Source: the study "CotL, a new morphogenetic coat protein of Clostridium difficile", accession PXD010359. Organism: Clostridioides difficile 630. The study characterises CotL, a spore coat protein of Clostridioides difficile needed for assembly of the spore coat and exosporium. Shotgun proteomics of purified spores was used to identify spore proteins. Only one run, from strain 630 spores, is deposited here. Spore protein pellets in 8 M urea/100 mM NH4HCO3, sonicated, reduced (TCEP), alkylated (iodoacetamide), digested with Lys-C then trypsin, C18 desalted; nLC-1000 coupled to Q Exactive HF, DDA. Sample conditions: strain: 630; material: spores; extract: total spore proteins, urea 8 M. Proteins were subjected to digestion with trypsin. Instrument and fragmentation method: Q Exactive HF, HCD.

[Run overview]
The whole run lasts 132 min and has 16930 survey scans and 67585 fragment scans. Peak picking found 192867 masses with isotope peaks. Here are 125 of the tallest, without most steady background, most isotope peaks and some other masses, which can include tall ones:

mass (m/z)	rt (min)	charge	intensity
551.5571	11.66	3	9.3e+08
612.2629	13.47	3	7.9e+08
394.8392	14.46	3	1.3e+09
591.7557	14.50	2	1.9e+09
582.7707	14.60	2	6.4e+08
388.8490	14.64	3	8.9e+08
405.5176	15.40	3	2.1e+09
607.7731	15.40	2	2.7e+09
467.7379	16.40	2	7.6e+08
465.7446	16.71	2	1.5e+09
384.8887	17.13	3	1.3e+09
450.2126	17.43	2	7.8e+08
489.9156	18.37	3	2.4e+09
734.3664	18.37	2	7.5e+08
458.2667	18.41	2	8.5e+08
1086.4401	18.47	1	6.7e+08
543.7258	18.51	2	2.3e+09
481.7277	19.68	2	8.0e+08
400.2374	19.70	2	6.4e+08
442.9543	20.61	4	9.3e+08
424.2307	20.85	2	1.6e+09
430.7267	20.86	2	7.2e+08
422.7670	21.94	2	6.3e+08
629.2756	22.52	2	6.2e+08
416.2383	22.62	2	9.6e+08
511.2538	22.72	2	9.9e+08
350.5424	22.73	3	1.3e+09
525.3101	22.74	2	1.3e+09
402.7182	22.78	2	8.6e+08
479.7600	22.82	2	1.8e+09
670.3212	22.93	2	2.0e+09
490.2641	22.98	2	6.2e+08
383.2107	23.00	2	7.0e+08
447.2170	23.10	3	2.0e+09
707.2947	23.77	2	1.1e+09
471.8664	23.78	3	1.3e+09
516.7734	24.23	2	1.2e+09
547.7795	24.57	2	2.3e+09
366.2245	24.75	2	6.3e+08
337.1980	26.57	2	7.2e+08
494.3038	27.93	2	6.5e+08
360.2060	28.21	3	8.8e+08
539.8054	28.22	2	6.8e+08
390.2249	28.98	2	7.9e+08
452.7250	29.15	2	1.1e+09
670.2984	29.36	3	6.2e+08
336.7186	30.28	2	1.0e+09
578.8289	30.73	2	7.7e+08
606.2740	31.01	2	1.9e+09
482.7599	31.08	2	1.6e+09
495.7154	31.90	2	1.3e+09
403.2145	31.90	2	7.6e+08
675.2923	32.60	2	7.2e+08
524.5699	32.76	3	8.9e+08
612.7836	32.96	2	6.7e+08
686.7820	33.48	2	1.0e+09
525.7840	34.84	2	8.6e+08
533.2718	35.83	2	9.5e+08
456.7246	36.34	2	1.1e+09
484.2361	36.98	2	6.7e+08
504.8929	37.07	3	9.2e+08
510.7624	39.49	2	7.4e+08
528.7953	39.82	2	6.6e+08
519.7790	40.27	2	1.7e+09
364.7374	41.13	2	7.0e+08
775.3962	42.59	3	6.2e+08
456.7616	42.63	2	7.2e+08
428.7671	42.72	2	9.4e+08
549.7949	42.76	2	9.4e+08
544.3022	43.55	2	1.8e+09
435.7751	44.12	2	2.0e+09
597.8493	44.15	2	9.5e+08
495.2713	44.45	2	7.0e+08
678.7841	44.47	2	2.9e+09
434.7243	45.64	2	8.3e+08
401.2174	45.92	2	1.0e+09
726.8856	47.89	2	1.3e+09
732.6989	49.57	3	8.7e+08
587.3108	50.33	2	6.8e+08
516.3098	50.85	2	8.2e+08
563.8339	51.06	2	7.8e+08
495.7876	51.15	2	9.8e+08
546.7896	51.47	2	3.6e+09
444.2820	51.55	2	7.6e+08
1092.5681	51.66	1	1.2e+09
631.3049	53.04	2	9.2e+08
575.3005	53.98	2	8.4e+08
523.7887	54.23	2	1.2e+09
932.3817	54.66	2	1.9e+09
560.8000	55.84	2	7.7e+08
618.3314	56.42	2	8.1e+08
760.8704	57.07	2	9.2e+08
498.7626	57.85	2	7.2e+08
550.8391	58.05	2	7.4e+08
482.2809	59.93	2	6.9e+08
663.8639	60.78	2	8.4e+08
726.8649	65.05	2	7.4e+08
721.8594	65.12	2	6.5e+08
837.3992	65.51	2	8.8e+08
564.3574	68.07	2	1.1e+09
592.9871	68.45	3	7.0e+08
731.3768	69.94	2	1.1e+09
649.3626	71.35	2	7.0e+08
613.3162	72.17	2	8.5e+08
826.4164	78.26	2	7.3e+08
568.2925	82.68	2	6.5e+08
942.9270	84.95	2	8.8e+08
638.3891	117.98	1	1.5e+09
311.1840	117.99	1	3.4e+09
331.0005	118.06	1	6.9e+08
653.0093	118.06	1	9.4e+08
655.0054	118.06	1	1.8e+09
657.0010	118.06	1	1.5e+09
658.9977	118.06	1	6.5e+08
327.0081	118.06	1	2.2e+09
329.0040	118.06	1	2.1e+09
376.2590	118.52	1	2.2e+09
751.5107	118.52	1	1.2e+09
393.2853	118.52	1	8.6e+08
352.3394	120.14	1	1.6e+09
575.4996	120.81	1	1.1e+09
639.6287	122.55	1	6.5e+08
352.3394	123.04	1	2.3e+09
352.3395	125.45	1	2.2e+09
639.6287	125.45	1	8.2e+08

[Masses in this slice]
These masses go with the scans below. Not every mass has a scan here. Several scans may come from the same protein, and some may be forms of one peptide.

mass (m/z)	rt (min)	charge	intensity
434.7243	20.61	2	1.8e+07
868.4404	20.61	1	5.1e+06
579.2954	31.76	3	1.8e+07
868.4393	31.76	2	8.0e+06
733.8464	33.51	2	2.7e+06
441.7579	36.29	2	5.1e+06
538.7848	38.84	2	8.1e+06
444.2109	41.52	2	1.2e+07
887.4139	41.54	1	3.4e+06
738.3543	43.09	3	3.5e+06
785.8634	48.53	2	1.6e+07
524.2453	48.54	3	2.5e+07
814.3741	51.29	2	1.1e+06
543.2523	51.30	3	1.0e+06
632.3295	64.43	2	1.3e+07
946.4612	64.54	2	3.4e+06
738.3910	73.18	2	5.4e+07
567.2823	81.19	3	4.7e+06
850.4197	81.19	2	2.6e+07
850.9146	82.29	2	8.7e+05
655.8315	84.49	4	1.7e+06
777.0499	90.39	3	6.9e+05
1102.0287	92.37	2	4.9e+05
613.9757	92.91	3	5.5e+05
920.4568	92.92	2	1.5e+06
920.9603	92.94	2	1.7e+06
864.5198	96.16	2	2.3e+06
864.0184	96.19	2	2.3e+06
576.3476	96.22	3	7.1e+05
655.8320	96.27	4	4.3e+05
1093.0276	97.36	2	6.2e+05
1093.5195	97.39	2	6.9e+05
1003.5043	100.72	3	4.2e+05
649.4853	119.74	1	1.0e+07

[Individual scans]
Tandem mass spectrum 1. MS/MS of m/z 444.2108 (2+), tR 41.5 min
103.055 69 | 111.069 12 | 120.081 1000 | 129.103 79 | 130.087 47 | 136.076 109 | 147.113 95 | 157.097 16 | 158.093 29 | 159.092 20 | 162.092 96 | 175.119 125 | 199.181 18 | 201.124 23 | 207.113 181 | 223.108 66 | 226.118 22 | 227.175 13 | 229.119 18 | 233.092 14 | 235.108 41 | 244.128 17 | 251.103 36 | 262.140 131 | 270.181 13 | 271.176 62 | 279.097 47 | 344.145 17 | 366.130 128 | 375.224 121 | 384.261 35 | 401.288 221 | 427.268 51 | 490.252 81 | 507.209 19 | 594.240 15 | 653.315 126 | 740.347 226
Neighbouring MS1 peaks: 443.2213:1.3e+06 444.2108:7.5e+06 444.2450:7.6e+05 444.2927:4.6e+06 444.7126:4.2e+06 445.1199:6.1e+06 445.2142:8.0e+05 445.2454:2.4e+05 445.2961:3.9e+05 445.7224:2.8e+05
ID: FSYDLDK
P(correct): 99%
From: L-threonine 3-dehydrogenase (CD630_17920, Q187A2)
Peak identities:
imm(F)	120.081
y1-H2O	129.103
y1-NH3	130.087
imm(Y)	136.076
y1	147.113
int DL-CO	201.124
a2	207.113
int SY-CO	223.108
int DL	229.119
int SY-H2O	233.092
b2	235.108
y2-H2O	244.128
int SY	251.103
y2	262.140
int YD	279.097
int DLD	344.145
int SYD	366.130
y3	375.224
y4	490.252
int YDLD	507.209
y5	653.315
y6	740.347

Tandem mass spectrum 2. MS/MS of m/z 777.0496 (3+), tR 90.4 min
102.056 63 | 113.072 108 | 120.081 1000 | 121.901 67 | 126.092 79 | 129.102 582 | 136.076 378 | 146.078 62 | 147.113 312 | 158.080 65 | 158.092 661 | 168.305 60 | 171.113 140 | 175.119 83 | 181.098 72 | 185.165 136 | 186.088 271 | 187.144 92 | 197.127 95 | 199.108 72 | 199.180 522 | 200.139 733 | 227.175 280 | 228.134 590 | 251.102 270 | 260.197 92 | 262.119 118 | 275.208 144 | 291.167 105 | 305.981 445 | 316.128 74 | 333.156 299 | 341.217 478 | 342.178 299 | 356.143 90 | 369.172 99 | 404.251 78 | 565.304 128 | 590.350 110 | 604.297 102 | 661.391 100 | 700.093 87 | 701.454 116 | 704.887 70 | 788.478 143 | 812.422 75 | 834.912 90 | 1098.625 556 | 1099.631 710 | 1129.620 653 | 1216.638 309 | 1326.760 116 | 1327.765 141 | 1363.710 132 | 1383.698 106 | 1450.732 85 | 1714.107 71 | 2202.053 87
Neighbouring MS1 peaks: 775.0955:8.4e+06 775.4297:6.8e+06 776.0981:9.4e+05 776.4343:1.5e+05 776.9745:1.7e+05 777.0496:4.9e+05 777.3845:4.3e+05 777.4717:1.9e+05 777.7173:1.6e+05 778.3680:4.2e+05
ID: NAFNITAM[Oxidation]SFSPEEIADSIKK
P(correct): 99%
From: L-threonine 3-dehydrogenase (CD630_17920, Q187A2)
Peak identities:
imm(E)	102.056
imm(F)	120.081
y1-H2O	129.102
y1	147.113
a2	158.092
b2	186.088
y2	275.208
b3-NH3	316.128
b3	333.156
int PEE	356.143
y10²⁺	565.304
y5	590.350
y6	661.391
y15²⁺	834.912
y10	1129.620
y11	1216.638
y12	1363.710
y13	1450.732

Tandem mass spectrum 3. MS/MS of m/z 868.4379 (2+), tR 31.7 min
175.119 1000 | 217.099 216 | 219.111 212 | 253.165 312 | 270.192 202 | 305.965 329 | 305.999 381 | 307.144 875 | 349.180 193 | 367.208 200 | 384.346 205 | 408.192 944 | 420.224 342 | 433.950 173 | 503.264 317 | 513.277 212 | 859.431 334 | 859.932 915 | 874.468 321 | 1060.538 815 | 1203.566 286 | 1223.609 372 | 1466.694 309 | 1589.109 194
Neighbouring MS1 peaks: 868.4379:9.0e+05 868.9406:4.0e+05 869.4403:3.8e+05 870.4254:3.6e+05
ID: LRNEYGEQNVIASSR
P(correct): 99%
From: L-threonine 3-dehydrogenase (CD630_17920, Q187A2)
Peak identities:
y1	175.119
b2-NH3	253.165
b2	270.192
y3	349.180
b3-NH3	367.208
y4	420.224
b4	513.277
parent-H2O²⁺	859.431
parent-NH3²⁺	859.932
y8	874.468
y10	1060.538
b10	1203.566
y11	1223.609
y13	1466.694

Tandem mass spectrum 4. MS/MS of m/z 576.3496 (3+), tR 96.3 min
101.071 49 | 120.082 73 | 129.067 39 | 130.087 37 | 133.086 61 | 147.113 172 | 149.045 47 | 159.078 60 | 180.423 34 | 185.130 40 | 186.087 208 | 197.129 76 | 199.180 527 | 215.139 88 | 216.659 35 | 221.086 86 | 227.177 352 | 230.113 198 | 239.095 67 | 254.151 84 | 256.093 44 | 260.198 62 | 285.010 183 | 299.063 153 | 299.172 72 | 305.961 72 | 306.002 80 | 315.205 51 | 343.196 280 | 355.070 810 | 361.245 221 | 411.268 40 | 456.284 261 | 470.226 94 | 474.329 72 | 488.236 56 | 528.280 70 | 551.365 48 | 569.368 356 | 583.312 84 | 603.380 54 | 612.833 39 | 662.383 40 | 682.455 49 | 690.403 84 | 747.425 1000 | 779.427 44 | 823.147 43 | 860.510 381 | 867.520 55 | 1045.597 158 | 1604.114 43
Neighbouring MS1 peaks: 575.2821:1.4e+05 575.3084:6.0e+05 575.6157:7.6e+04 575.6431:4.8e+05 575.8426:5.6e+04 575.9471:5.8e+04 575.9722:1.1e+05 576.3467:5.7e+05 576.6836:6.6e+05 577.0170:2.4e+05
ID: ILITGALGQIGSELTIK
P(correct): 99%
From: L-threonine 3-dehydrogenase (CD630_17920, Q187A2)
Peak identities:
imm(Q)	101.071
int GA	129.067
y1-NH3	130.087
y1	147.113
int TG	159.078
int AL	185.130
int GQ	186.087
int IT-H2O	197.129
a2	199.180
int IT	215.139
b2	227.177
int TGA	230.113
y2	260.198
int LGQ	299.172
int ITGA	343.196
y3	361.245
y4	474.329
b6-H2O	551.365
b6	569.368
y5	603.380
b7	682.455
y6	690.403
y7	747.425
y8	860.510
b9	867.520
y10	1045.597

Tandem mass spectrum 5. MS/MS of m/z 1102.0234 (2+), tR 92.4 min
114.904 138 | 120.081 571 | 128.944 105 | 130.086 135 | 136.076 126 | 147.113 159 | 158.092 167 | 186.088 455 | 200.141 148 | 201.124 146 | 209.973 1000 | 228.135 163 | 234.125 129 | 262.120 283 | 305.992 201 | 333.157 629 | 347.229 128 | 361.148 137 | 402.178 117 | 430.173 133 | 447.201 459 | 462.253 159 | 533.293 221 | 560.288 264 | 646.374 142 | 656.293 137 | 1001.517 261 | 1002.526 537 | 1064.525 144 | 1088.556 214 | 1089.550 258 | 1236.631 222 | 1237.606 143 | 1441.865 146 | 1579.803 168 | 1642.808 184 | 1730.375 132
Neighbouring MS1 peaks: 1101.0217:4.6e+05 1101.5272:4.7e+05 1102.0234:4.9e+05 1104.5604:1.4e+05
ID: NAFNITAM[Oxidation]SFSPEEIADSIK picked at isotope +2
P(correct): 99%
From: L-threonine 3-dehydrogenase (CD630_17920, Q187A2)
Peak identities:
imm(F)	120.081
y1-NH3	130.086
y1	147.113
a2	158.092
b2	186.088
int NI-CO	200.141
int SI	201.124
int NI	228.135
int FN-CO	234.125
int FN	262.120
b3	333.157
y3	347.229
b4-NH3	430.173
b4	447.201
y4	462.253
y5	533.293
b5	560.288
y6	646.374
y9	1001.517
y9 iso1	1002.526
y10	1088.556
y10 iso1	1089.550

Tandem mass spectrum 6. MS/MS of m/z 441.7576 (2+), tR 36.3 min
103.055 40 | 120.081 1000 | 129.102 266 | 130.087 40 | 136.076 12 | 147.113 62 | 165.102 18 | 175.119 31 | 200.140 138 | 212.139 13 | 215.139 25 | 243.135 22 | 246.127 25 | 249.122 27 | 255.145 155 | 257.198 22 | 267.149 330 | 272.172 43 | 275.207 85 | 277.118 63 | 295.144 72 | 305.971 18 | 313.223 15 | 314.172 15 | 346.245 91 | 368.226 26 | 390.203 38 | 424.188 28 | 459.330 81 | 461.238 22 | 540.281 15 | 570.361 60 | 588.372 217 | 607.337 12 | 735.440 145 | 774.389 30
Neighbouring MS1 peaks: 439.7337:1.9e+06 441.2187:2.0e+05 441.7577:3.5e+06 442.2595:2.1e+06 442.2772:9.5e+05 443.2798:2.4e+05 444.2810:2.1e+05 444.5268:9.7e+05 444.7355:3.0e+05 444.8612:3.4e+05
ID: FFEIAKK
P(correct): 99%
From: L-threonine 3-dehydrogenase (CD630_17920, Q187A2)
Peak identities:
imm(F)	120.081
y1-H2O	129.102
y1-NH3	130.087
y1	147.113
int AK	200.140
int EI-CO	215.139
int EI	243.135
int FE-CO	249.122
y2-H2O	257.198
a2	267.149
y2	275.207
int FE	277.118
b2	295.144
int IAK	313.223
int EIA	314.172
y3	346.245
y6²⁺	368.226
int FEI	390.203
b3	424.188
y4	459.330
int FEIA	461.238
y5-H2O	570.361
y5	588.372
y6	735.440

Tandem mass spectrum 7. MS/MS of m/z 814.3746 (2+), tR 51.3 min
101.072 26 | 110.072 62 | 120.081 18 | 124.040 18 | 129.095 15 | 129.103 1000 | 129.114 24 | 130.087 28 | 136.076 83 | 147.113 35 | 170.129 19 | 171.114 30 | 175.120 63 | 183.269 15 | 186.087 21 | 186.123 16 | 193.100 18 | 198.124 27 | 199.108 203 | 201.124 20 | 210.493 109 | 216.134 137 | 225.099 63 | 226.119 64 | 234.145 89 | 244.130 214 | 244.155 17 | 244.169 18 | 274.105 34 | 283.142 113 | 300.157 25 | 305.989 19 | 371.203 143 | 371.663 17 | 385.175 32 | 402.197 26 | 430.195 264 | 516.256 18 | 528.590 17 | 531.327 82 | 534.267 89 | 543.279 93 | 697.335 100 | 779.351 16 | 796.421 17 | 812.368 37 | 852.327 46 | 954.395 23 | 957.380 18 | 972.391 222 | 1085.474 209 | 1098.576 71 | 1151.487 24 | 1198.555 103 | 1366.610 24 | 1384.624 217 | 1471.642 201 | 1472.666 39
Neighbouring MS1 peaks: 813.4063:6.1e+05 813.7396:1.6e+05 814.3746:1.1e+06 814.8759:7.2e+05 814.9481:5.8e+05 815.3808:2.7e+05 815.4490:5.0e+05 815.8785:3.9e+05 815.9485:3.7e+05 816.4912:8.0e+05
ID: [Carbamidomethyl]-VSGELLC[Carbamidomethyl]DYYHSK
P(correct): 85%
From: L-threonine 3-dehydrogenase (CD630_17920, Q187A2)
Peak identities:
imm(H)	110.072
a1	129.103
y1-NH3	130.087
imm(Y)	136.076
y1	147.113
a2	216.134
int HS	225.099
b2-H2O	226.119
y2	234.145
b2	244.130
int SGE	274.105
b3-H2O	283.142
int GEL	300.157
y3	371.203
a4	402.197
b4	430.195
y4-H2O	516.256
y4	534.267
b5	543.279
y5	697.335
y6	812.368
y7	972.391
y8	1085.474
y9	1198.555
y11-H2O	1366.610
y11	1384.624
y12	1471.642

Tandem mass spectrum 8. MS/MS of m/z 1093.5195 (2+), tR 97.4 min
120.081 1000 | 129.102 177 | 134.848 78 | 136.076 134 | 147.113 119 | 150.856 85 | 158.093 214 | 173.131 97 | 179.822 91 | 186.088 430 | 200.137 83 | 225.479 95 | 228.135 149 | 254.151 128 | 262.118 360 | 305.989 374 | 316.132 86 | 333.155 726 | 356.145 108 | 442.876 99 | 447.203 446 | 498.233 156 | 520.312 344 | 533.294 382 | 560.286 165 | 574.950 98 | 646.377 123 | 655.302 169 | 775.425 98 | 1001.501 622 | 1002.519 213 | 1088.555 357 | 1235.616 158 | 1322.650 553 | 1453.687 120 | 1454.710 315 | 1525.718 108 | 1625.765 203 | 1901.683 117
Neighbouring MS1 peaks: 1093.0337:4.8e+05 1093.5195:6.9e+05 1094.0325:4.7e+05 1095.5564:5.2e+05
ID: NAFNITAMSFSPEEIADSIK picked at isotope +1
P(correct): 90%
From: L-threonine 3-dehydrogenase (CD630_17920, Q187A2)
Peak identities:
imm(F)	120.081
y1-H2O	129.102
y1	147.113
a2	158.093
b2	186.088
int NI	228.135
int FN	262.118
b3-NH3	316.132
b3	333.155
int PEE	356.145
b4	447.203
y5	533.294
b5	560.286
y6	646.377
y7	775.425
y9	1001.501
y10	1088.555
y11	1235.616
y12	1322.650
y13	1453.687
y15	1625.765

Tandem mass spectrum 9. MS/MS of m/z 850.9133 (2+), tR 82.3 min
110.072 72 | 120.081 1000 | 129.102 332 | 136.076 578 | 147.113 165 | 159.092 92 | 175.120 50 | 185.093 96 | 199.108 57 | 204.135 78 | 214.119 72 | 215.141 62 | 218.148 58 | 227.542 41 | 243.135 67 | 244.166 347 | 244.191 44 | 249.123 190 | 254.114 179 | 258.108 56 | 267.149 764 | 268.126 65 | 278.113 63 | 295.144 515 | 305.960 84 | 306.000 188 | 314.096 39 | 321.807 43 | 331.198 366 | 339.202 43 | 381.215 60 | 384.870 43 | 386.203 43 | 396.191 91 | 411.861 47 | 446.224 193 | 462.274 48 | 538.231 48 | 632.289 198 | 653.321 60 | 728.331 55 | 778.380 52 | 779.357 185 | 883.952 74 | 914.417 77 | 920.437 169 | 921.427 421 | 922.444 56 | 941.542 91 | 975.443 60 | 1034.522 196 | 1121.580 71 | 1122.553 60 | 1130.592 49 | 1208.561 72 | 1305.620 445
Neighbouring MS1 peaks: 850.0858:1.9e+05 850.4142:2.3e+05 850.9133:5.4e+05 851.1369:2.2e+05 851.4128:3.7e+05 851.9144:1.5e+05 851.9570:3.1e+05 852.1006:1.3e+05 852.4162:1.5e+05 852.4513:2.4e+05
ID: FFTPSSIAAFGEN[Deamidated]SPK
P(correct): 99%
From: L-threonine 3-dehydrogenase (CD630_17920, Q187A2)
Peak identities:
imm(F)	120.081
y1-H2O	129.102
y1	147.113
int PS	185.093
int TP	199.108
y2	244.166
int FT	249.123
a2	267.149
b2	295.144
y3	331.198
b3	396.191
y4	446.224
y6	632.289
y13²⁺	653.321
y7	779.357
y9	921.427
y10	1034.522
y12	1208.561
y13	1305.620

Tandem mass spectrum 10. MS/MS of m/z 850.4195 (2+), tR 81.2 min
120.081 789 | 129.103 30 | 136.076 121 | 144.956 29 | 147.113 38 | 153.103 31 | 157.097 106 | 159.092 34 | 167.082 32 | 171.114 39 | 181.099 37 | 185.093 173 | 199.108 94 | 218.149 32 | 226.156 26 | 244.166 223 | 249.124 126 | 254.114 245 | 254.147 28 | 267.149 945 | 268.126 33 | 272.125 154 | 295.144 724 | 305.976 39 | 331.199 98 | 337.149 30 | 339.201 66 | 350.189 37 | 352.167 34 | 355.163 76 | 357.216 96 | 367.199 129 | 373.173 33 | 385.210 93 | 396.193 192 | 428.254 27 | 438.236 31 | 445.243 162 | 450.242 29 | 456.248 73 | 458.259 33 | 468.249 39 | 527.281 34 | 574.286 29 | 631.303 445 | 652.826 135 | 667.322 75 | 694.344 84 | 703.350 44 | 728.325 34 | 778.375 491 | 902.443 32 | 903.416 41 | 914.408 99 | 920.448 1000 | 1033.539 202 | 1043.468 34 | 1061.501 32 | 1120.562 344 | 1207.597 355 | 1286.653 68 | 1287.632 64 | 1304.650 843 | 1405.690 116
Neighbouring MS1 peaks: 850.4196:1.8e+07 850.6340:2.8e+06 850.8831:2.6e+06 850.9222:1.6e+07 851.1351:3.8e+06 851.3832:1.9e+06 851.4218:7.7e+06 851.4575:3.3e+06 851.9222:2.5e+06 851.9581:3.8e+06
Compared with scan 9, the neutral mass is about 0.99 Da lighter. Recurring here: scan 9's b2, b3, y1, y2 and y3. Moved by the same mass: scan 9's y4 to 445.243, y6 to 631.303, y7 to 778.375, y9 to 920.448, y10 to 1033.539.
ID: FFTPSSIAAFGENSPK
P(correct): 99%
From: L-threonine 3-dehydrogenase (CD630_17920, Q187A2)
Peak identities:
imm(F)	120.081
y1-H2O	129.103
y1	147.113
int PS-CO	157.097
int PS-H2O	167.082
int TP-CO	171.114
int TP-H2O	181.099
int PS	185.093
int TP	199.108
y2-H2O	226.156
y2	244.166
int FT	249.124
int PSS-H2O	254.114
a2	267.149
int PSS	272.125
b2	295.144
y3	331.199
int TPSS	373.173
int PSSI	385.210
b3	396.193
y4	445.243
int PSSIA	456.248
int PSSIAA	527.281
y5	574.286
y6	631.303
y13²⁺	652.826
b6	667.322
y14-H2O²⁺	694.344
y14²⁺	703.350
y7	778.375
y9-H2O	902.443
y9-NH3	903.416
y9	920.448
y10	1033.539
y11	1120.562
y12	1207.597
y13-H2O	1286.653
y13-NH3	1287.632
y13	1304.650
y14	1405.690

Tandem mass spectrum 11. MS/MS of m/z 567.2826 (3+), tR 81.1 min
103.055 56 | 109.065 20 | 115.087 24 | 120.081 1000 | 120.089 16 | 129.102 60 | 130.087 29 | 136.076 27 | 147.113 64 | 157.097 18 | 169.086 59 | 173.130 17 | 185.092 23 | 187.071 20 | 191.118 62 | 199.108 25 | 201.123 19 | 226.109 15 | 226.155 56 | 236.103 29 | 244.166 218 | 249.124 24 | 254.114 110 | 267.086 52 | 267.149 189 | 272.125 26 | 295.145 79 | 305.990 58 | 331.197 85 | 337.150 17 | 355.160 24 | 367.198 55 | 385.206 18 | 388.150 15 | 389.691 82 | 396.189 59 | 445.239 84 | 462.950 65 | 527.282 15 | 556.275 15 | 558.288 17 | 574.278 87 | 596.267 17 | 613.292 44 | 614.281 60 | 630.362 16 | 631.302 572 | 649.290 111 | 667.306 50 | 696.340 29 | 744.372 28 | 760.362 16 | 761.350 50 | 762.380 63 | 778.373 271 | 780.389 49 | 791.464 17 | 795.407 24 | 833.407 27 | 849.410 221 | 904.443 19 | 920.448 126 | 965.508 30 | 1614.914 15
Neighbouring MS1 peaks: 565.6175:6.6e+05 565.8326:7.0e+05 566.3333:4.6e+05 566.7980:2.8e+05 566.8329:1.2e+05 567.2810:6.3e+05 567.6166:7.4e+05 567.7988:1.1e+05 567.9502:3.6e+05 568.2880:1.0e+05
Same neutral mass as scan 10, in a different charge state and at about the same time. The peaks in common include that scan's y1, y2, y3, y4, y5, y6, y7 and y9.
ID: FFTPSSIAAFGENSPK
P(correct): 99%
From: L-threonine 3-dehydrogenase (CD630_17920, Q187A2)
Peak identities:
imm(F)	120.081
y1-H2O	129.102
y1-NH3	130.087
y1	147.113
y3-H2O²⁺	157.097
int SI-CO	173.130
int PS	185.092
int GE	187.071
int TP	199.108
int SI	201.123
y2-H2O	226.155
y2	244.166
int FT	249.124
int PSS-H2O	254.114
a2	267.149
int PSS	272.125
b2	295.145
y3	331.197
int PSSI	385.206
y7²⁺	389.691
b3	396.189
y4	445.239
int PSSIAA	527.282
y5-H2O	556.275
y5	574.278
y6-H2O	613.292
y6-NH3	614.281
y6	631.302
b6-H2O	649.290
b6	667.306
y7-H2O	760.362
y7-NH3	761.350
b7-H2O	762.380
y7	778.373
b7	780.389
b8-H2O	833.407
y8	849.410
b9-H2O	904.443
y9	920.448

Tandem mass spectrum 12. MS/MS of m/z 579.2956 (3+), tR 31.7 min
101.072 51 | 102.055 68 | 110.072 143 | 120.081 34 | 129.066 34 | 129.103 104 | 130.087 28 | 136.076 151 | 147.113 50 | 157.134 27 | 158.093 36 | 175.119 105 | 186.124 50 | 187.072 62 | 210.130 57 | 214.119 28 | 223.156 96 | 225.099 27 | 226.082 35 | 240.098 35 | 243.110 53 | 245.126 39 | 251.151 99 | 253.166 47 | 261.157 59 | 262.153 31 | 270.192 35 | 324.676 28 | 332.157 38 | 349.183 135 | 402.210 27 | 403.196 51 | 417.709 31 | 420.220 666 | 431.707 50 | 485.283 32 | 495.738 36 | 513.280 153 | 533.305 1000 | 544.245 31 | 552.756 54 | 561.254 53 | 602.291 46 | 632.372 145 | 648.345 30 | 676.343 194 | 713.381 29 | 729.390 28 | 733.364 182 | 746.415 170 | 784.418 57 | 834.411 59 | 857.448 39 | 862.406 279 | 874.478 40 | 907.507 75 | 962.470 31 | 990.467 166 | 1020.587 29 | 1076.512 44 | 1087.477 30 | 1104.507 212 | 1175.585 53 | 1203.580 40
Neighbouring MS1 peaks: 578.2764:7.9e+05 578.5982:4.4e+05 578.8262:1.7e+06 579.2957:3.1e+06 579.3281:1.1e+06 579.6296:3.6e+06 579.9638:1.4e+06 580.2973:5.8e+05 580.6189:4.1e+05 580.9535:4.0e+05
The same neutral mass as scan 3, at another charge and at about the same time. The peaks in common include that scan's b2, b4, b10, y1, y3, y4 and y8.
ID: LRNEYGEQNVIASSR
P(correct): 99%
From: L-threonine 3-dehydrogenase (CD630_17920, Q187A2)
Peak identities:
imm(Q)	101.072
imm(E)	102.055
imm(Y)	136.076
y1-NH3	158.093
y1	175.119
int NV-CO	186.124
int GE	187.072
int NV	214.119
int QN	243.110
y2-NH3	245.126
b2-NH3	253.166
y2	262.153
b2	270.192
y3-NH3	332.157
y3	349.183
y4-H2O	402.210
y4-NH3	403.196
y4	420.220
b7²⁺	431.707
a4	485.283
b8²⁺	495.738
b4	513.280
y5	533.305
b9-NH3²⁺	544.245
b9²⁺	552.756
b10²⁺	602.291
y6	632.372
a5	648.345
b5	676.343
y7-NH3	729.390
b6	733.364
y7	746.415
a7	834.411
y8-NH3	857.448
b7	862.406
y8	874.478
a8	962.470
b8	990.467
a9	1076.512
b9-NH3	1087.477
b9	1104.507
a10	1175.585
b10	1203.580

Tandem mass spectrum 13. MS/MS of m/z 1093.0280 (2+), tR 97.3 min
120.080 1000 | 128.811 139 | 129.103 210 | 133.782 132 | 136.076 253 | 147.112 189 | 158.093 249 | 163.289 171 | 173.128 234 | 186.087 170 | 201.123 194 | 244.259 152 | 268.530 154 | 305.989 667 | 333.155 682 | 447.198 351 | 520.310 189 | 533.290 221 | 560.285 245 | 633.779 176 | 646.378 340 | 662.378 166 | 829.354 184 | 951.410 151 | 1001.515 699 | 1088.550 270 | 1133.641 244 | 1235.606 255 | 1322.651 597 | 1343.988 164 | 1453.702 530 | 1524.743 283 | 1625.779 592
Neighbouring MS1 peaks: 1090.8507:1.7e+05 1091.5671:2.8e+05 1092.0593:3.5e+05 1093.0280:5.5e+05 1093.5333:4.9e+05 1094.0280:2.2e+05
Relative to scan 2, the neutral mass is about 144.09 Da lighter. Recurring here: that scan's b2, b3 and y1.
ID: NAFNITAMSFSPEEIADSIK
P(correct): 99%
From: L-threonine 3-dehydrogenase (CD630_17920, Q187A2)
Peak identities:
imm(F)	120.080
y1-H2O	129.103
y1	147.112
a2	158.093
int SI-CO	173.128
b2	186.087
int SI	201.123
b3	333.155
b4	447.198
y5	533.290
b5	560.285
y6	646.378
y9	1001.515
y10	1088.550
y11	1235.606
y12	1322.651
y13	1453.702
y14	1524.743
y15	1625.779

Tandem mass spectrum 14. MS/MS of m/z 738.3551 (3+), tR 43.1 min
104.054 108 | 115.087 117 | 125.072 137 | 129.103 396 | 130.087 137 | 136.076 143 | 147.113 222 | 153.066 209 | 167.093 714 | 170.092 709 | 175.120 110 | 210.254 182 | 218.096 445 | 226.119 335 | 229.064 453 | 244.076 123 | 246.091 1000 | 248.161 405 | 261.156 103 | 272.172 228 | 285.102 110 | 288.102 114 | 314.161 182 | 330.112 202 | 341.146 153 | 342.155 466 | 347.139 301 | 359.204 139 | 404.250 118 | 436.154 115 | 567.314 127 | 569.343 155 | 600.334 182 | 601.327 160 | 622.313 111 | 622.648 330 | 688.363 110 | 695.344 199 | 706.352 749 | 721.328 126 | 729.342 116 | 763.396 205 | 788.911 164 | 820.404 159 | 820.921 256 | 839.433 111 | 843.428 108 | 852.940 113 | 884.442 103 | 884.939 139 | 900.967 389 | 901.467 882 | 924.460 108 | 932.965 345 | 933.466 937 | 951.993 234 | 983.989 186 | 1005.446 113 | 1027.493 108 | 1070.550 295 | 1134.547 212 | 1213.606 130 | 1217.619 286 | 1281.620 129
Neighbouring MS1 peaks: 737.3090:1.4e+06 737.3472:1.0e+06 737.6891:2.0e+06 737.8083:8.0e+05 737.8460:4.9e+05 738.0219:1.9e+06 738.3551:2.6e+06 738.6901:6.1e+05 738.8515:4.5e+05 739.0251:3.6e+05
ID: NMTPQDTLQRPN[Deamidated]TM[Oxidation]YGVTK picked at isotope +1
P(correct): 55%
Could also be: NMTPQDTLQRPNTM[Oxidation]YGVTK picked at isotope +2 - 20%; NMTPQ[Deamidated]DTLQRPNTM[Oxidation]YGVTK picked at isotope +1 - 5%
From: L-threonine 3-dehydrogenase (CD630_17920, Q187A2)
Peak identities under the best match:
imm(M)	104.054
y1-H2O	129.103
y1-NH3	130.087
imm(Y)	136.076
y1	147.113
a2	218.096
b2-NH3	229.064
b2	246.091
y2	248.161
b3-NH3	330.112
int PQD	341.146
b3	347.139
y4	404.250
y5	567.314
y13²⁺	763.396
y15²⁺	884.939
y16-H2O²⁺	924.460
y16²⁺	933.466
y17²⁺	983.989
y9	1027.493

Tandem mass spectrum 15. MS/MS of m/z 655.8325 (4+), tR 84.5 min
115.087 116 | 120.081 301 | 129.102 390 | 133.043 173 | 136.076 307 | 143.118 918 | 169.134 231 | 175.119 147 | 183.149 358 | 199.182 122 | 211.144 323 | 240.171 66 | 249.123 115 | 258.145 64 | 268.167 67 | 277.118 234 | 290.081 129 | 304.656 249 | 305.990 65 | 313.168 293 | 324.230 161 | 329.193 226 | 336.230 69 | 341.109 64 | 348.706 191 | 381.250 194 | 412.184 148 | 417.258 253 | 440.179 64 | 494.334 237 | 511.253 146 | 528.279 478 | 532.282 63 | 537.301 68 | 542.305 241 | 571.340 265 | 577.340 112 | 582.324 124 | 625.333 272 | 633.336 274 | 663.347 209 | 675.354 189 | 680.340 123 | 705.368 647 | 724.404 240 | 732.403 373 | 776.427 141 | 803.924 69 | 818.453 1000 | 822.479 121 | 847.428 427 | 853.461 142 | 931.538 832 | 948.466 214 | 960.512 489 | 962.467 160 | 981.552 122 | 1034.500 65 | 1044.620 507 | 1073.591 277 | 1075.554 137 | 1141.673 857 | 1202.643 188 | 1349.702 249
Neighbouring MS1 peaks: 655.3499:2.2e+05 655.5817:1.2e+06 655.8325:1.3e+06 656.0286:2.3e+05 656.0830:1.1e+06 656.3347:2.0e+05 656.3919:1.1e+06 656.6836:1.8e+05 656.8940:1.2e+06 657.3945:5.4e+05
ID: VKEGNPVC[Carbamidomethyl]ESGIFEILDVTDKNR picked at isotope +1
P(correct): 99%
From: L-threonine 3-dehydrogenase (CD630_17920, Q187A2)
Peak identities:
imm(F)	120.081
imm(C(cam))	133.043
y1	175.119
b2-NH3	211.144
int SGI	258.145
b6-NH3²⁺	304.656
b6²⁺	313.168
y3	417.258
b5-NH3	511.253
b5	528.279
y4	532.282
y9²⁺	537.301
b6	625.333
y5	633.336
y11²⁺	675.354
b7	724.404
y6	732.403
y14²⁺	803.924
y7	847.428
y16²⁺	948.466
y8	960.512
y9	1073.591
y10	1202.643
y11	1349.702

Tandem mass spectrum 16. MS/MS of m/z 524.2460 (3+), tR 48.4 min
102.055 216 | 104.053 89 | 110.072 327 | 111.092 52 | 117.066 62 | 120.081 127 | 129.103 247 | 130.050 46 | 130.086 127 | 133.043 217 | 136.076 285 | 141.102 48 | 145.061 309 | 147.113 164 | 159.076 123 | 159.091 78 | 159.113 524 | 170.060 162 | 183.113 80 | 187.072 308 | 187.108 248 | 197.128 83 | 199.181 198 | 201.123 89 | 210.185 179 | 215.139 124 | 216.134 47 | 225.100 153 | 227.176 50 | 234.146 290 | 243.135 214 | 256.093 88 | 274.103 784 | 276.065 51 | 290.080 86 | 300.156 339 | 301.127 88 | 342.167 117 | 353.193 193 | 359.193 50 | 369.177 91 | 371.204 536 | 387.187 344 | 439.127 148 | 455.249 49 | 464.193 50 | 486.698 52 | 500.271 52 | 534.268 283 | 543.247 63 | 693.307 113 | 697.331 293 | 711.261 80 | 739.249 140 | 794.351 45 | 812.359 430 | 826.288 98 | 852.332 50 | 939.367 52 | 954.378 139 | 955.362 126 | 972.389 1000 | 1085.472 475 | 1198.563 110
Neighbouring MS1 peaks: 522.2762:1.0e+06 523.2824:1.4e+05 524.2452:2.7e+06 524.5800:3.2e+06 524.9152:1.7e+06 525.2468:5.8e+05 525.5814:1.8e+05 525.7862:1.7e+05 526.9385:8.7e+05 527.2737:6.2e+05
Compared with scan 7, the neutral mass is about 57.02 Da lighter. Shared peaks include that scan's y2, y3, y4, y5, y6, y7, y8 and y9. Moved by the same mass: that scan's b2 to 187.108.
ID: VSGELLC[Carbamidomethyl]DYYHSK
P(correct): 99%
From: L-threonine 3-dehydrogenase (CD630_17920, Q187A2)
Peak identities:
imm(E)	102.055
imm(H)	110.072
int SG-CO	117.066
y1-H2O	129.103
y1-NH3	130.086
imm(C(cam))	133.043
imm(Y)	136.076
int SG	145.061
y1	147.113
int GE-CO	159.076
a2	159.113
int GE	187.072
b2	187.108
int LL-CO	199.181
int EL-CO	215.139
a3	216.134
int HS	225.100
int LL	227.176
y2	234.146
int EL	243.135
int SGE-H2O	256.093
int SGE	274.103
int C[Carbamidomethyl]D	276.065
int GEL	300.156
int YH	301.127
y3-H2O	353.193
y3	371.204
int SGEL	387.187
int C[Carbamidomethyl]DY	439.127
int YYH	464.193
y7²⁺	486.698
y4	534.268
y5	697.331
y6-H2O	794.351
y6	812.359
y7-H2O	954.378
y7-NH3	955.362
y7	972.389
y8	1085.472
y9	1198.563

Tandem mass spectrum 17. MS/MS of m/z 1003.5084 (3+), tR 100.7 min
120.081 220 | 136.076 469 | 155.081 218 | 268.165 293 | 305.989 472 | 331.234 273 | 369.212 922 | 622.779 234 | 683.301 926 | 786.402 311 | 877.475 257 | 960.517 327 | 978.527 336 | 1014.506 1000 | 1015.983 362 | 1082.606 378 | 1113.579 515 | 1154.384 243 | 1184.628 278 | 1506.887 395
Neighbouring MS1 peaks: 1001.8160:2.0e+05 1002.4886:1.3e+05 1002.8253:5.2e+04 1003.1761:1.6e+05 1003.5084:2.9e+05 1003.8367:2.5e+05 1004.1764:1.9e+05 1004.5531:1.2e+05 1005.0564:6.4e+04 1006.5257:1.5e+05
ID: FPGLISYVTPPGGGTTDYAVDIYYEALK picked at isotope +1
P(correct): 90%
From: L-threonine 3-dehydrogenase (CD630_17920, Q187A2)
Peak identities:
imm(F)	120.081
imm(Y)	136.076
int PG	155.081
int PGL	268.165
y3	331.234
y6	786.402
b8	877.475
b9-H2O	960.517
b9	978.527
y8	1014.506
y9	1113.579
y10	1184.628

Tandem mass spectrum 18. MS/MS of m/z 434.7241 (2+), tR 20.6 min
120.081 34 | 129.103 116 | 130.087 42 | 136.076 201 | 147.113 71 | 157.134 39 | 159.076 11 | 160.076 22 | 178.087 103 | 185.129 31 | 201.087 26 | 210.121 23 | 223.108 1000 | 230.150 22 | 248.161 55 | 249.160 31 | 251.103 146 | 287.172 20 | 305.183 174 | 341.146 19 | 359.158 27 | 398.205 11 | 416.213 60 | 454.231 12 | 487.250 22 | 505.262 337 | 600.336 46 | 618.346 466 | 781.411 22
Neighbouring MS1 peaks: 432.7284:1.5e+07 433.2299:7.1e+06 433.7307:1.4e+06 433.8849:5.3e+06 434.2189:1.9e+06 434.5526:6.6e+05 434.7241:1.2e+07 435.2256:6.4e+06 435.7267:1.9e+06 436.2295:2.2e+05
ID: SYIAEGTK
P(correct): 99%
From: L-threonine 3-dehydrogenase (CD630_17920, Q187A2)
Peak identities:
y1-H2O	129.103
y1-NH3	130.087
imm(Y)	136.076
y1	147.113
int IA-CO	157.134
int GT	159.076
int IA	185.129
int AE	201.087
a2	223.108
y2-H2O	230.150
y2	248.161
b2	251.103
y3-H2O	287.172
y3	305.183
int AEGT	359.158
y4-H2O	416.213
y5-H2O	487.250
y5	505.262
y6-H2O	600.336
y6	618.346
y7	781.411

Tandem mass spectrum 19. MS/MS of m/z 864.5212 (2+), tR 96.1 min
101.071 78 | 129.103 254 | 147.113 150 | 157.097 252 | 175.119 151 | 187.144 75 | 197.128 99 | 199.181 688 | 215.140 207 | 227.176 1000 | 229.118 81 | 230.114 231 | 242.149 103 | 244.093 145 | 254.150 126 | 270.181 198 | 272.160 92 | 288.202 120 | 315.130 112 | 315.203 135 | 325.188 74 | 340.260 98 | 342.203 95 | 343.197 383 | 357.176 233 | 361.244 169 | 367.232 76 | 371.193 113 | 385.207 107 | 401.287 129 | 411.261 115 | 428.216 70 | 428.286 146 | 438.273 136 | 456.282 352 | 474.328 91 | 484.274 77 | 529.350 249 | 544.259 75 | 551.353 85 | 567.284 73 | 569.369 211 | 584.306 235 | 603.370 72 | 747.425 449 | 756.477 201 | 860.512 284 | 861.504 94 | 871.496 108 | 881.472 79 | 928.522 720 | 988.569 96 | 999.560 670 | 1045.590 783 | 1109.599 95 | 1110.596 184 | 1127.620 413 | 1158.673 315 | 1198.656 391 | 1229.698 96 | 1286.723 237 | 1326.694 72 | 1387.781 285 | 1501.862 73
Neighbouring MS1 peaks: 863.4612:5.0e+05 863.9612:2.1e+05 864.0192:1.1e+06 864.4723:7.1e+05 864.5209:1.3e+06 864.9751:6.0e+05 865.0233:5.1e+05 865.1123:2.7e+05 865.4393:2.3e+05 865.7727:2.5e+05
ID: ILITGALGQIGSELTIK picked at isotope +1
P(correct): 99%
From: L-threonine 3-dehydrogenase (CD630_17920, Q187A2)
Peak identities:
imm(Q)	101.071
y1-H2O	129.103
y1	147.113
a2	199.181
b2	227.176
int TGA	230.114
int GAL	242.149
int ITG-H2O	254.150
int ITG	272.160
b3	340.260
int ITGA	343.197
y3	361.244
y4	474.328
b6-H2O	551.353
b6	569.369
y5	603.370
y7	747.425
y8	860.512
y9	988.569
y10	1045.590
y11	1158.673
y12	1229.698
y13	1286.723
y14	1387.781

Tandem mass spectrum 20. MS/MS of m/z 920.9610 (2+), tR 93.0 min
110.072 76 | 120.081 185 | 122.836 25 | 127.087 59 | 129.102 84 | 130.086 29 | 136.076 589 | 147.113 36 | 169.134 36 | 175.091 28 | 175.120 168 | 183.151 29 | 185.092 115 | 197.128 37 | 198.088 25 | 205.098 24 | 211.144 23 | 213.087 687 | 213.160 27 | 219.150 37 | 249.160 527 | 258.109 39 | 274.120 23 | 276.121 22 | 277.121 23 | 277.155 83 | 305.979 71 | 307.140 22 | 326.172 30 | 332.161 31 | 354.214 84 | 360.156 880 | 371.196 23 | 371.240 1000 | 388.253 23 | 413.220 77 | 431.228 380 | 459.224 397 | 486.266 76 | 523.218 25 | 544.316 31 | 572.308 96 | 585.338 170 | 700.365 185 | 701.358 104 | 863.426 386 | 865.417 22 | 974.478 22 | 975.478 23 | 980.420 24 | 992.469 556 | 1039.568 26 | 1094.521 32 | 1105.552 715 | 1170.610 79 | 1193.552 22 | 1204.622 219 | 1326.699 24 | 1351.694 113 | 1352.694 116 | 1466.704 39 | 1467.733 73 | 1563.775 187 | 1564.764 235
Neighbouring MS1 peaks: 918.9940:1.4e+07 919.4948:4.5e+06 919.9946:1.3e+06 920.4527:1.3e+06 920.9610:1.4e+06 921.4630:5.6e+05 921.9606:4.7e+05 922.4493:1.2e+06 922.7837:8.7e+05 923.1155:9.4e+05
ID: YIPDFVIEYDVDPVR picked at isotope +1
P(correct): 99%
From: L-threonine 3-dehydrogenase (CD630_17920, Q187A2)
Peak identities:
imm(F)	120.081
imm(Y)	136.076
int PV-CO	169.134
y1	175.120
int IP-CO	183.151
int PD-CO	185.092
int PV	197.128
int IP	211.144
int PD	213.087
int VI	213.160
a2	249.160
b2	277.155
int IPD	326.172
y3-NH3	354.214
int PDF	360.156
y3	371.240
int PDFV	459.224
y4	486.266
int PDFVI	572.308
y5	585.338
y6	700.365
y7	863.426
y8	992.469
y9	1105.552
y10	1204.622
y11	1351.694
y11 iso1	1352.694
y12	1466.704
y13	1563.775

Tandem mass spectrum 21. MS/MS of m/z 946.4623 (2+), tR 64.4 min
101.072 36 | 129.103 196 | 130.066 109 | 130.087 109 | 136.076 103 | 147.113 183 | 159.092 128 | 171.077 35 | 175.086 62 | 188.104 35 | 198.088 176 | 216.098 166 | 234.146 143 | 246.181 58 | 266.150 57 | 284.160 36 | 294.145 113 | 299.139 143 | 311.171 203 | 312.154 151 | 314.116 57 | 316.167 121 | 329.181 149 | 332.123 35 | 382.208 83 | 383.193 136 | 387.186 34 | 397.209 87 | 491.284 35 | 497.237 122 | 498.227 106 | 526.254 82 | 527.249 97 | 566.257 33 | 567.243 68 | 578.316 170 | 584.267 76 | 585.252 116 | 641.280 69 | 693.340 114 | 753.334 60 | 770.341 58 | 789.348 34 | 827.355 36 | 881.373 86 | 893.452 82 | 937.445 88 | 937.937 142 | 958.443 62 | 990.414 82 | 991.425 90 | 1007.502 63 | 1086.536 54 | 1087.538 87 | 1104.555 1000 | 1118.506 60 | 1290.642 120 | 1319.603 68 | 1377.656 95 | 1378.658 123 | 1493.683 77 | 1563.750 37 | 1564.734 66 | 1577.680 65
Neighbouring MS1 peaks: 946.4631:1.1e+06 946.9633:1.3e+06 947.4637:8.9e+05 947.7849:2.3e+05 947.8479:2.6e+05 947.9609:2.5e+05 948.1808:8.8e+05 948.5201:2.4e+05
ID: QSIADSWPNSLDSSSAVK
P(correct): 90%
From: L-threonine 3-dehydrogenase (CD630_17920, Q187A2)
Peak identities:
a1	101.072
y1-H2O	129.103
y1-NH3	130.087
y1	147.113
imm(W)	159.092
a2	188.104
b2-H2O	198.088
b2	216.098
y2	246.181
b3-H2O	311.171
b3-NH3	312.154
b3	329.181
b4-H2O	382.208
b4-NH3	383.193
int SIAD	387.186
y5	491.284
b5-H2O	497.237
b5-NH3	498.227
int PNSLD	527.249
y6	578.316
b6-H2O	584.267
b6-NH3	585.252
y7	693.340
b7-H2O	770.341
y9	893.452
parent-H2O²⁺	937.445
parent-NH3²⁺	937.937
y10	1007.502
y11-H2O	1086.536
y11-NH3	1087.538
y11	1104.555
y12	1290.642
y13	1377.656
y13 iso1	1378.658
y15	1563.750

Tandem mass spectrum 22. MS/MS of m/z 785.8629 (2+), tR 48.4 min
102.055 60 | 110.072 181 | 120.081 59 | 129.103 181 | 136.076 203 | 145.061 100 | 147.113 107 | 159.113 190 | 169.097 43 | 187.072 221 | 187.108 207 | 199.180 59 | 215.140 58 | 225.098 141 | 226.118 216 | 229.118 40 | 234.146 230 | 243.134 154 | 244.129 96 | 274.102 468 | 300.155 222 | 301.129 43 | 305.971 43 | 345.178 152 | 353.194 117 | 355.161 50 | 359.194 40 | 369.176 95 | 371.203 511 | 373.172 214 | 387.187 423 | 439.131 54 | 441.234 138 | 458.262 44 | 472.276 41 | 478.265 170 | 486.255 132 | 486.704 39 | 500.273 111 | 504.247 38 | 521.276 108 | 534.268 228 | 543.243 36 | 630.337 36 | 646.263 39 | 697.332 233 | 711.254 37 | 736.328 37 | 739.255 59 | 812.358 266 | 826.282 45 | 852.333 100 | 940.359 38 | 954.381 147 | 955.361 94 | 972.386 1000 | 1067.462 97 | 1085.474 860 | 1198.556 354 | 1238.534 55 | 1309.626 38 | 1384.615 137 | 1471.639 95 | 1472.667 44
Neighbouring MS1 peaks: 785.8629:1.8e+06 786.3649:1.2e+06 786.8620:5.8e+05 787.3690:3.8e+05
The same neutral mass as scan 16, at another charge and at about the same time. Shared peaks include scan 16's y3, y4, y5, y6, y7, y7²⁺, y8 and y9.
ID: VSGELLC[Carbamidomethyl]DYYHSK
P(correct): 99%
From: L-threonine 3-dehydrogenase (CD630_17920, Q187A2)
Peak identities:
imm(E)	102.055
imm(H)	110.072
y1-H2O	129.103
imm(Y)	136.076
int SG	145.061
y1	147.113
a2	159.113
b2-H2O	169.097
int GE	187.072
b2	187.108
int EL-CO	215.140
int HS	225.098
b3-H2O	226.118
y2	234.146
int EL	243.134
b3	244.129
int SGE	274.102
int GEL	300.155
int YH	301.129
a4	345.178
y3-H2O	353.194
b4-H2O	355.161
y3	371.203
b4	373.172
int SGEL	387.187
int C[Carbamidomethyl]DY	439.131
a5	458.262
b5	486.255
y7²⁺	486.704
y4	534.268
y8²⁺	543.243
y5	697.332
y12²⁺	736.328
y6	812.358
y7-H2O	954.381
y7-NH3	955.361
y7	972.386
y8-H2O	1067.462
y8	1085.474
y9	1198.556
y11	1384.615
y12	1471.639

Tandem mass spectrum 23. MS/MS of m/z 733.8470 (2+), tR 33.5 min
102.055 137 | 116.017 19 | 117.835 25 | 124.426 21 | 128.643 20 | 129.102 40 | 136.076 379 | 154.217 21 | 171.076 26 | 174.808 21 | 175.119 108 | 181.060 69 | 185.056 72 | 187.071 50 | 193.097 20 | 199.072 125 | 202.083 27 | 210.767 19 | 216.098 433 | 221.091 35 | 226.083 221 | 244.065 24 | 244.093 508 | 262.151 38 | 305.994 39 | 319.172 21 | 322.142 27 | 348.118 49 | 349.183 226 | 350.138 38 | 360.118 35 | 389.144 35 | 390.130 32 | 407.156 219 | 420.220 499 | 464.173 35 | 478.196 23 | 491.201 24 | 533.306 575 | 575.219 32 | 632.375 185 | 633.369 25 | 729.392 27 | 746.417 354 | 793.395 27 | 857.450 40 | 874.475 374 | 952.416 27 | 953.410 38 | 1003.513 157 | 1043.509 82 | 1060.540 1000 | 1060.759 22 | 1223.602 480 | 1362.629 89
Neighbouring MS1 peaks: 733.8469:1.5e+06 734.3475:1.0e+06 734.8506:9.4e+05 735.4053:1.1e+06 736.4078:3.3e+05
Against scan 3, this peptide measures about 269.18 Da lighter. The peaks in common include that scan's y1, y3, y4, y8, y10 and y11. Shifted by that mass: scan 3's b4 to 244.093 (b2 here).
ID: NEYGEQNVIASSR
P(correct): 99%
From: L-threonine 3-dehydrogenase (CD630_17920, Q187A2)
Peak identities:
imm(E)	102.055
imm(Y)	136.076
y1	175.119
int GE	187.071
int YG-CO	193.097
a2	216.098
int YG	221.091
b2-H2O	226.083
b2	244.093
y2	262.151
y3	349.183
int EYG	350.138
b3-H2O	389.144
b3-NH3	390.130
b3	407.156
y4	420.220
b4	464.173
int YGEQ	478.196
y5	533.306
y6	632.375
y7-NH3	729.392
y7	746.417
y8-NH3	857.450
y8	874.475
y9	1003.513
y10-NH3	1043.509
y10	1060.540
y11	1223.602

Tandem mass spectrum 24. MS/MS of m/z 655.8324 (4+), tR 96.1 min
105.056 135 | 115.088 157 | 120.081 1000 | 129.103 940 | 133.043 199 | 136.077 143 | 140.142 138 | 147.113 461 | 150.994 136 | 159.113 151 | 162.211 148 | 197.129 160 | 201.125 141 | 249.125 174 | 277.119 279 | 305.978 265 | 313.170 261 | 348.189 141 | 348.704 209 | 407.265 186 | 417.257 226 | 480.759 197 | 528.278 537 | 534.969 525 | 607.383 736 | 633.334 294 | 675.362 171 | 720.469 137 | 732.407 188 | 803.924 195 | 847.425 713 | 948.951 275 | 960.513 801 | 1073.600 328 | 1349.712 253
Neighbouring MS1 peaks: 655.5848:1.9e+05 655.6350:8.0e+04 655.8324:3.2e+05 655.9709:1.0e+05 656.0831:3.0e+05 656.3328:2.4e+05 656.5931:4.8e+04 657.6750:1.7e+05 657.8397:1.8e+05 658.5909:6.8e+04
ID: VKEGNPVC[Carbamidomethyl]ESGIFEILDVTDKNR picked at isotope +1
P(correct): 90%
From: L-threonine 3-dehydrogenase (CD630_17920, Q187A2)
Peak identities:
imm(F)	120.081
imm(C(cam))	133.043
int PV	197.129
int VT	201.125
int FE-CO	249.125
int FE	277.119
b6²⁺	313.170
y3	417.257
y8²⁺	480.759
b5	528.278
y5	633.334
y11²⁺	675.362
y6	732.407
y14²⁺	803.924
y7	847.425
y8	960.513
y9	1073.600
y11	1349.712

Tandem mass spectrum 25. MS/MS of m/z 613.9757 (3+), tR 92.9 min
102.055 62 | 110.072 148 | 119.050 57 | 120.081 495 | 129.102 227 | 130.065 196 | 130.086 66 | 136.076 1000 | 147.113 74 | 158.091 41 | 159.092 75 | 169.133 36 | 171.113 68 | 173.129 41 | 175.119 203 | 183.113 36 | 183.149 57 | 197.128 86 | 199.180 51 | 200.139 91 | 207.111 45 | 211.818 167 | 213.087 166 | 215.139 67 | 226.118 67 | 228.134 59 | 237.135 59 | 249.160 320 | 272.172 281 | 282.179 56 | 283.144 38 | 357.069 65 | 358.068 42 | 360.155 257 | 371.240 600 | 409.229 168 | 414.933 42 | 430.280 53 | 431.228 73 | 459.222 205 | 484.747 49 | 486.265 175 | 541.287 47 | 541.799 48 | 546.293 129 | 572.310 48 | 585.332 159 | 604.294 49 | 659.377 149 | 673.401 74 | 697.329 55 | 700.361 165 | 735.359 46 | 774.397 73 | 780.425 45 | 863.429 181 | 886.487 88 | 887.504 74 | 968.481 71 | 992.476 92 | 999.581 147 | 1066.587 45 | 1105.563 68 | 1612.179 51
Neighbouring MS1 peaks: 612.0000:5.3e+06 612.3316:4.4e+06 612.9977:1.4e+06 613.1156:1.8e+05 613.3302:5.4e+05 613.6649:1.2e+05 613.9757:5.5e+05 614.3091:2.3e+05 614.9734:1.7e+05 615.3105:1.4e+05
ID: YIPDFVIEYDVDPVR
P(correct): 99%
From: L-threonine 3-dehydrogenase (CD630_17920, Q187A2)
Peak identities:
imm(E)	102.055
imm(F)	120.081
imm(Y)	136.076
y1-NH3	158.091
int PV-CO	169.133
y1	175.119
int PV	197.128
int PD	213.087
a2	249.160
int PDF	360.155
y3	371.240
int PDFV	459.222
y4	486.265
int PDFVI	572.310
y5	585.332
y6	700.361
b6	735.359
y7	863.429
y8	992.476
y9	1105.563

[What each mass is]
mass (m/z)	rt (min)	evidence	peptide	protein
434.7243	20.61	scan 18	SYIAEGTK	L-threonine 3-dehydrogenase (Q187A2)
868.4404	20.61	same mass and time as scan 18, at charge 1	SYIAEGTK	L-threonine 3-dehydrogenase (Q187A2)
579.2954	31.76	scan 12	LRNEYGEQNVIASSR	L-threonine 3-dehydrogenase (Q187A2)
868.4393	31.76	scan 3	LRNEYGEQNVIASSR	L-threonine 3-dehydrogenase (Q187A2)
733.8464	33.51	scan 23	NEYGEQNVIASSR	L-threonine 3-dehydrogenase (Q187A2)
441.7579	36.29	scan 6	FFEIAKK	L-threonine 3-dehydrogenase (Q187A2)
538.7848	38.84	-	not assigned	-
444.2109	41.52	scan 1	FSYDLDK	L-threonine 3-dehydrogenase (Q187A2)
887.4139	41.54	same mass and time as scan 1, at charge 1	FSYDLDK	L-threonine 3-dehydrogenase (Q187A2)
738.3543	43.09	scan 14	NMTPQDTLQRPN[Deamidated]TM[Oxidation]YGVTK picked at isotope +1 (uncertain)	L-threonine 3-dehydrogenase (Q187A2)
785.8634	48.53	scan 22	VSGELLC[Carbamidomethyl]DYYHSK	L-threonine 3-dehydrogenase (Q187A2)
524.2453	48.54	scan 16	VSGELLC[Carbamidomethyl]DYYHSK	L-threonine 3-dehydrogenase (Q187A2)
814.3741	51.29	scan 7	[Carbamidomethyl]-VSGELLC[Carbamidomethyl]DYYHSK	L-threonine 3-dehydrogenase (Q187A2)
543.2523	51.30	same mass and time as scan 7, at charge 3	[Carbamidomethyl]-VSGELLC[Carbamidomethyl]DYYHSK	L-threonine 3-dehydrogenase (Q187A2)
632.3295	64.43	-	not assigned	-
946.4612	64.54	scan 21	QSIADSWPNSLDSSSAVK	L-threonine 3-dehydrogenase (Q187A2)
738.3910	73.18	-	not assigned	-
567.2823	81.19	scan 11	FFTPSSIAAFGENSPK	L-threonine 3-dehydrogenase (Q187A2)
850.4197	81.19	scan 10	FFTPSSIAAFGENSPK	L-threonine 3-dehydrogenase (Q187A2)
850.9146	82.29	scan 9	FFTPSSIAAFGEN[Deamidated]SPK	L-threonine 3-dehydrogenase (Q187A2)
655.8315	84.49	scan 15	VKEGNPVC[Carbamidomethyl]ESGIFEILDVTDKNR picked at isotope +1	L-threonine 3-dehydrogenase (Q187A2)
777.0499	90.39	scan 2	NAFNITAM[Oxidation]SFSPEEIADSIKK	L-threonine 3-dehydrogenase (Q187A2)
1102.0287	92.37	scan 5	NAFNITAM[Oxidation]SFSPEEIADSIK picked at isotope +2	L-threonine 3-dehydrogenase (Q187A2)
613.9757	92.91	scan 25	YIPDFVIEYDVDPVR	L-threonine 3-dehydrogenase (Q187A2)
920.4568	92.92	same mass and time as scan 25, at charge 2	YIPDFVIEYDVDPVR	L-threonine 3-dehydrogenase (Q187A2)
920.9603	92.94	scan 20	YIPDFVIEYDVDPVR picked at isotope +1	L-threonine 3-dehydrogenase (Q187A2)
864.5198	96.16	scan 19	ILITGALGQIGSELTIK picked at isotope +1	L-threonine 3-dehydrogenase (Q187A2)
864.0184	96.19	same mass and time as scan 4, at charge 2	ILITGALGQIGSELTIK	L-threonine 3-dehydrogenase (Q187A2)
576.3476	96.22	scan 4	ILITGALGQIGSELTIK	L-threonine 3-dehydrogenase (Q187A2)
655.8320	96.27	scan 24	VKEGNPVC[Carbamidomethyl]ESGIFEILDVTDKNR picked at isotope +1	L-threonine 3-dehydrogenase (Q187A2)
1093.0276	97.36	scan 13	NAFNITAMSFSPEEIADSIK	L-threonine 3-dehydrogenase (Q187A2)
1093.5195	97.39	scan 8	NAFNITAMSFSPEEIADSIK picked at isotope +1	L-threonine 3-dehydrogenase (Q187A2)
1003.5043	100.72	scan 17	FPGLISYVTPPGGGTTDYAVDIYYEALK picked at isotope +1	L-threonine 3-dehydrogenase (Q187A2)
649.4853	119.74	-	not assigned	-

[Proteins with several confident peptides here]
- Scans 1, 2, 3, 4, 5, 6, 7, 8, 9, 10, 11, 12, 13, 14, 15, 16, 17, 18, 19, 20, 21, 22, 23, 24 and 25: 15 peptides of L-threonine 3-dehydrogenase (CD630_17920, Q187A2). These scans cover residues 4-35, 37-66, 112-159, 169-196, 202-209, 237-290 and 296-302 of its 318 residues.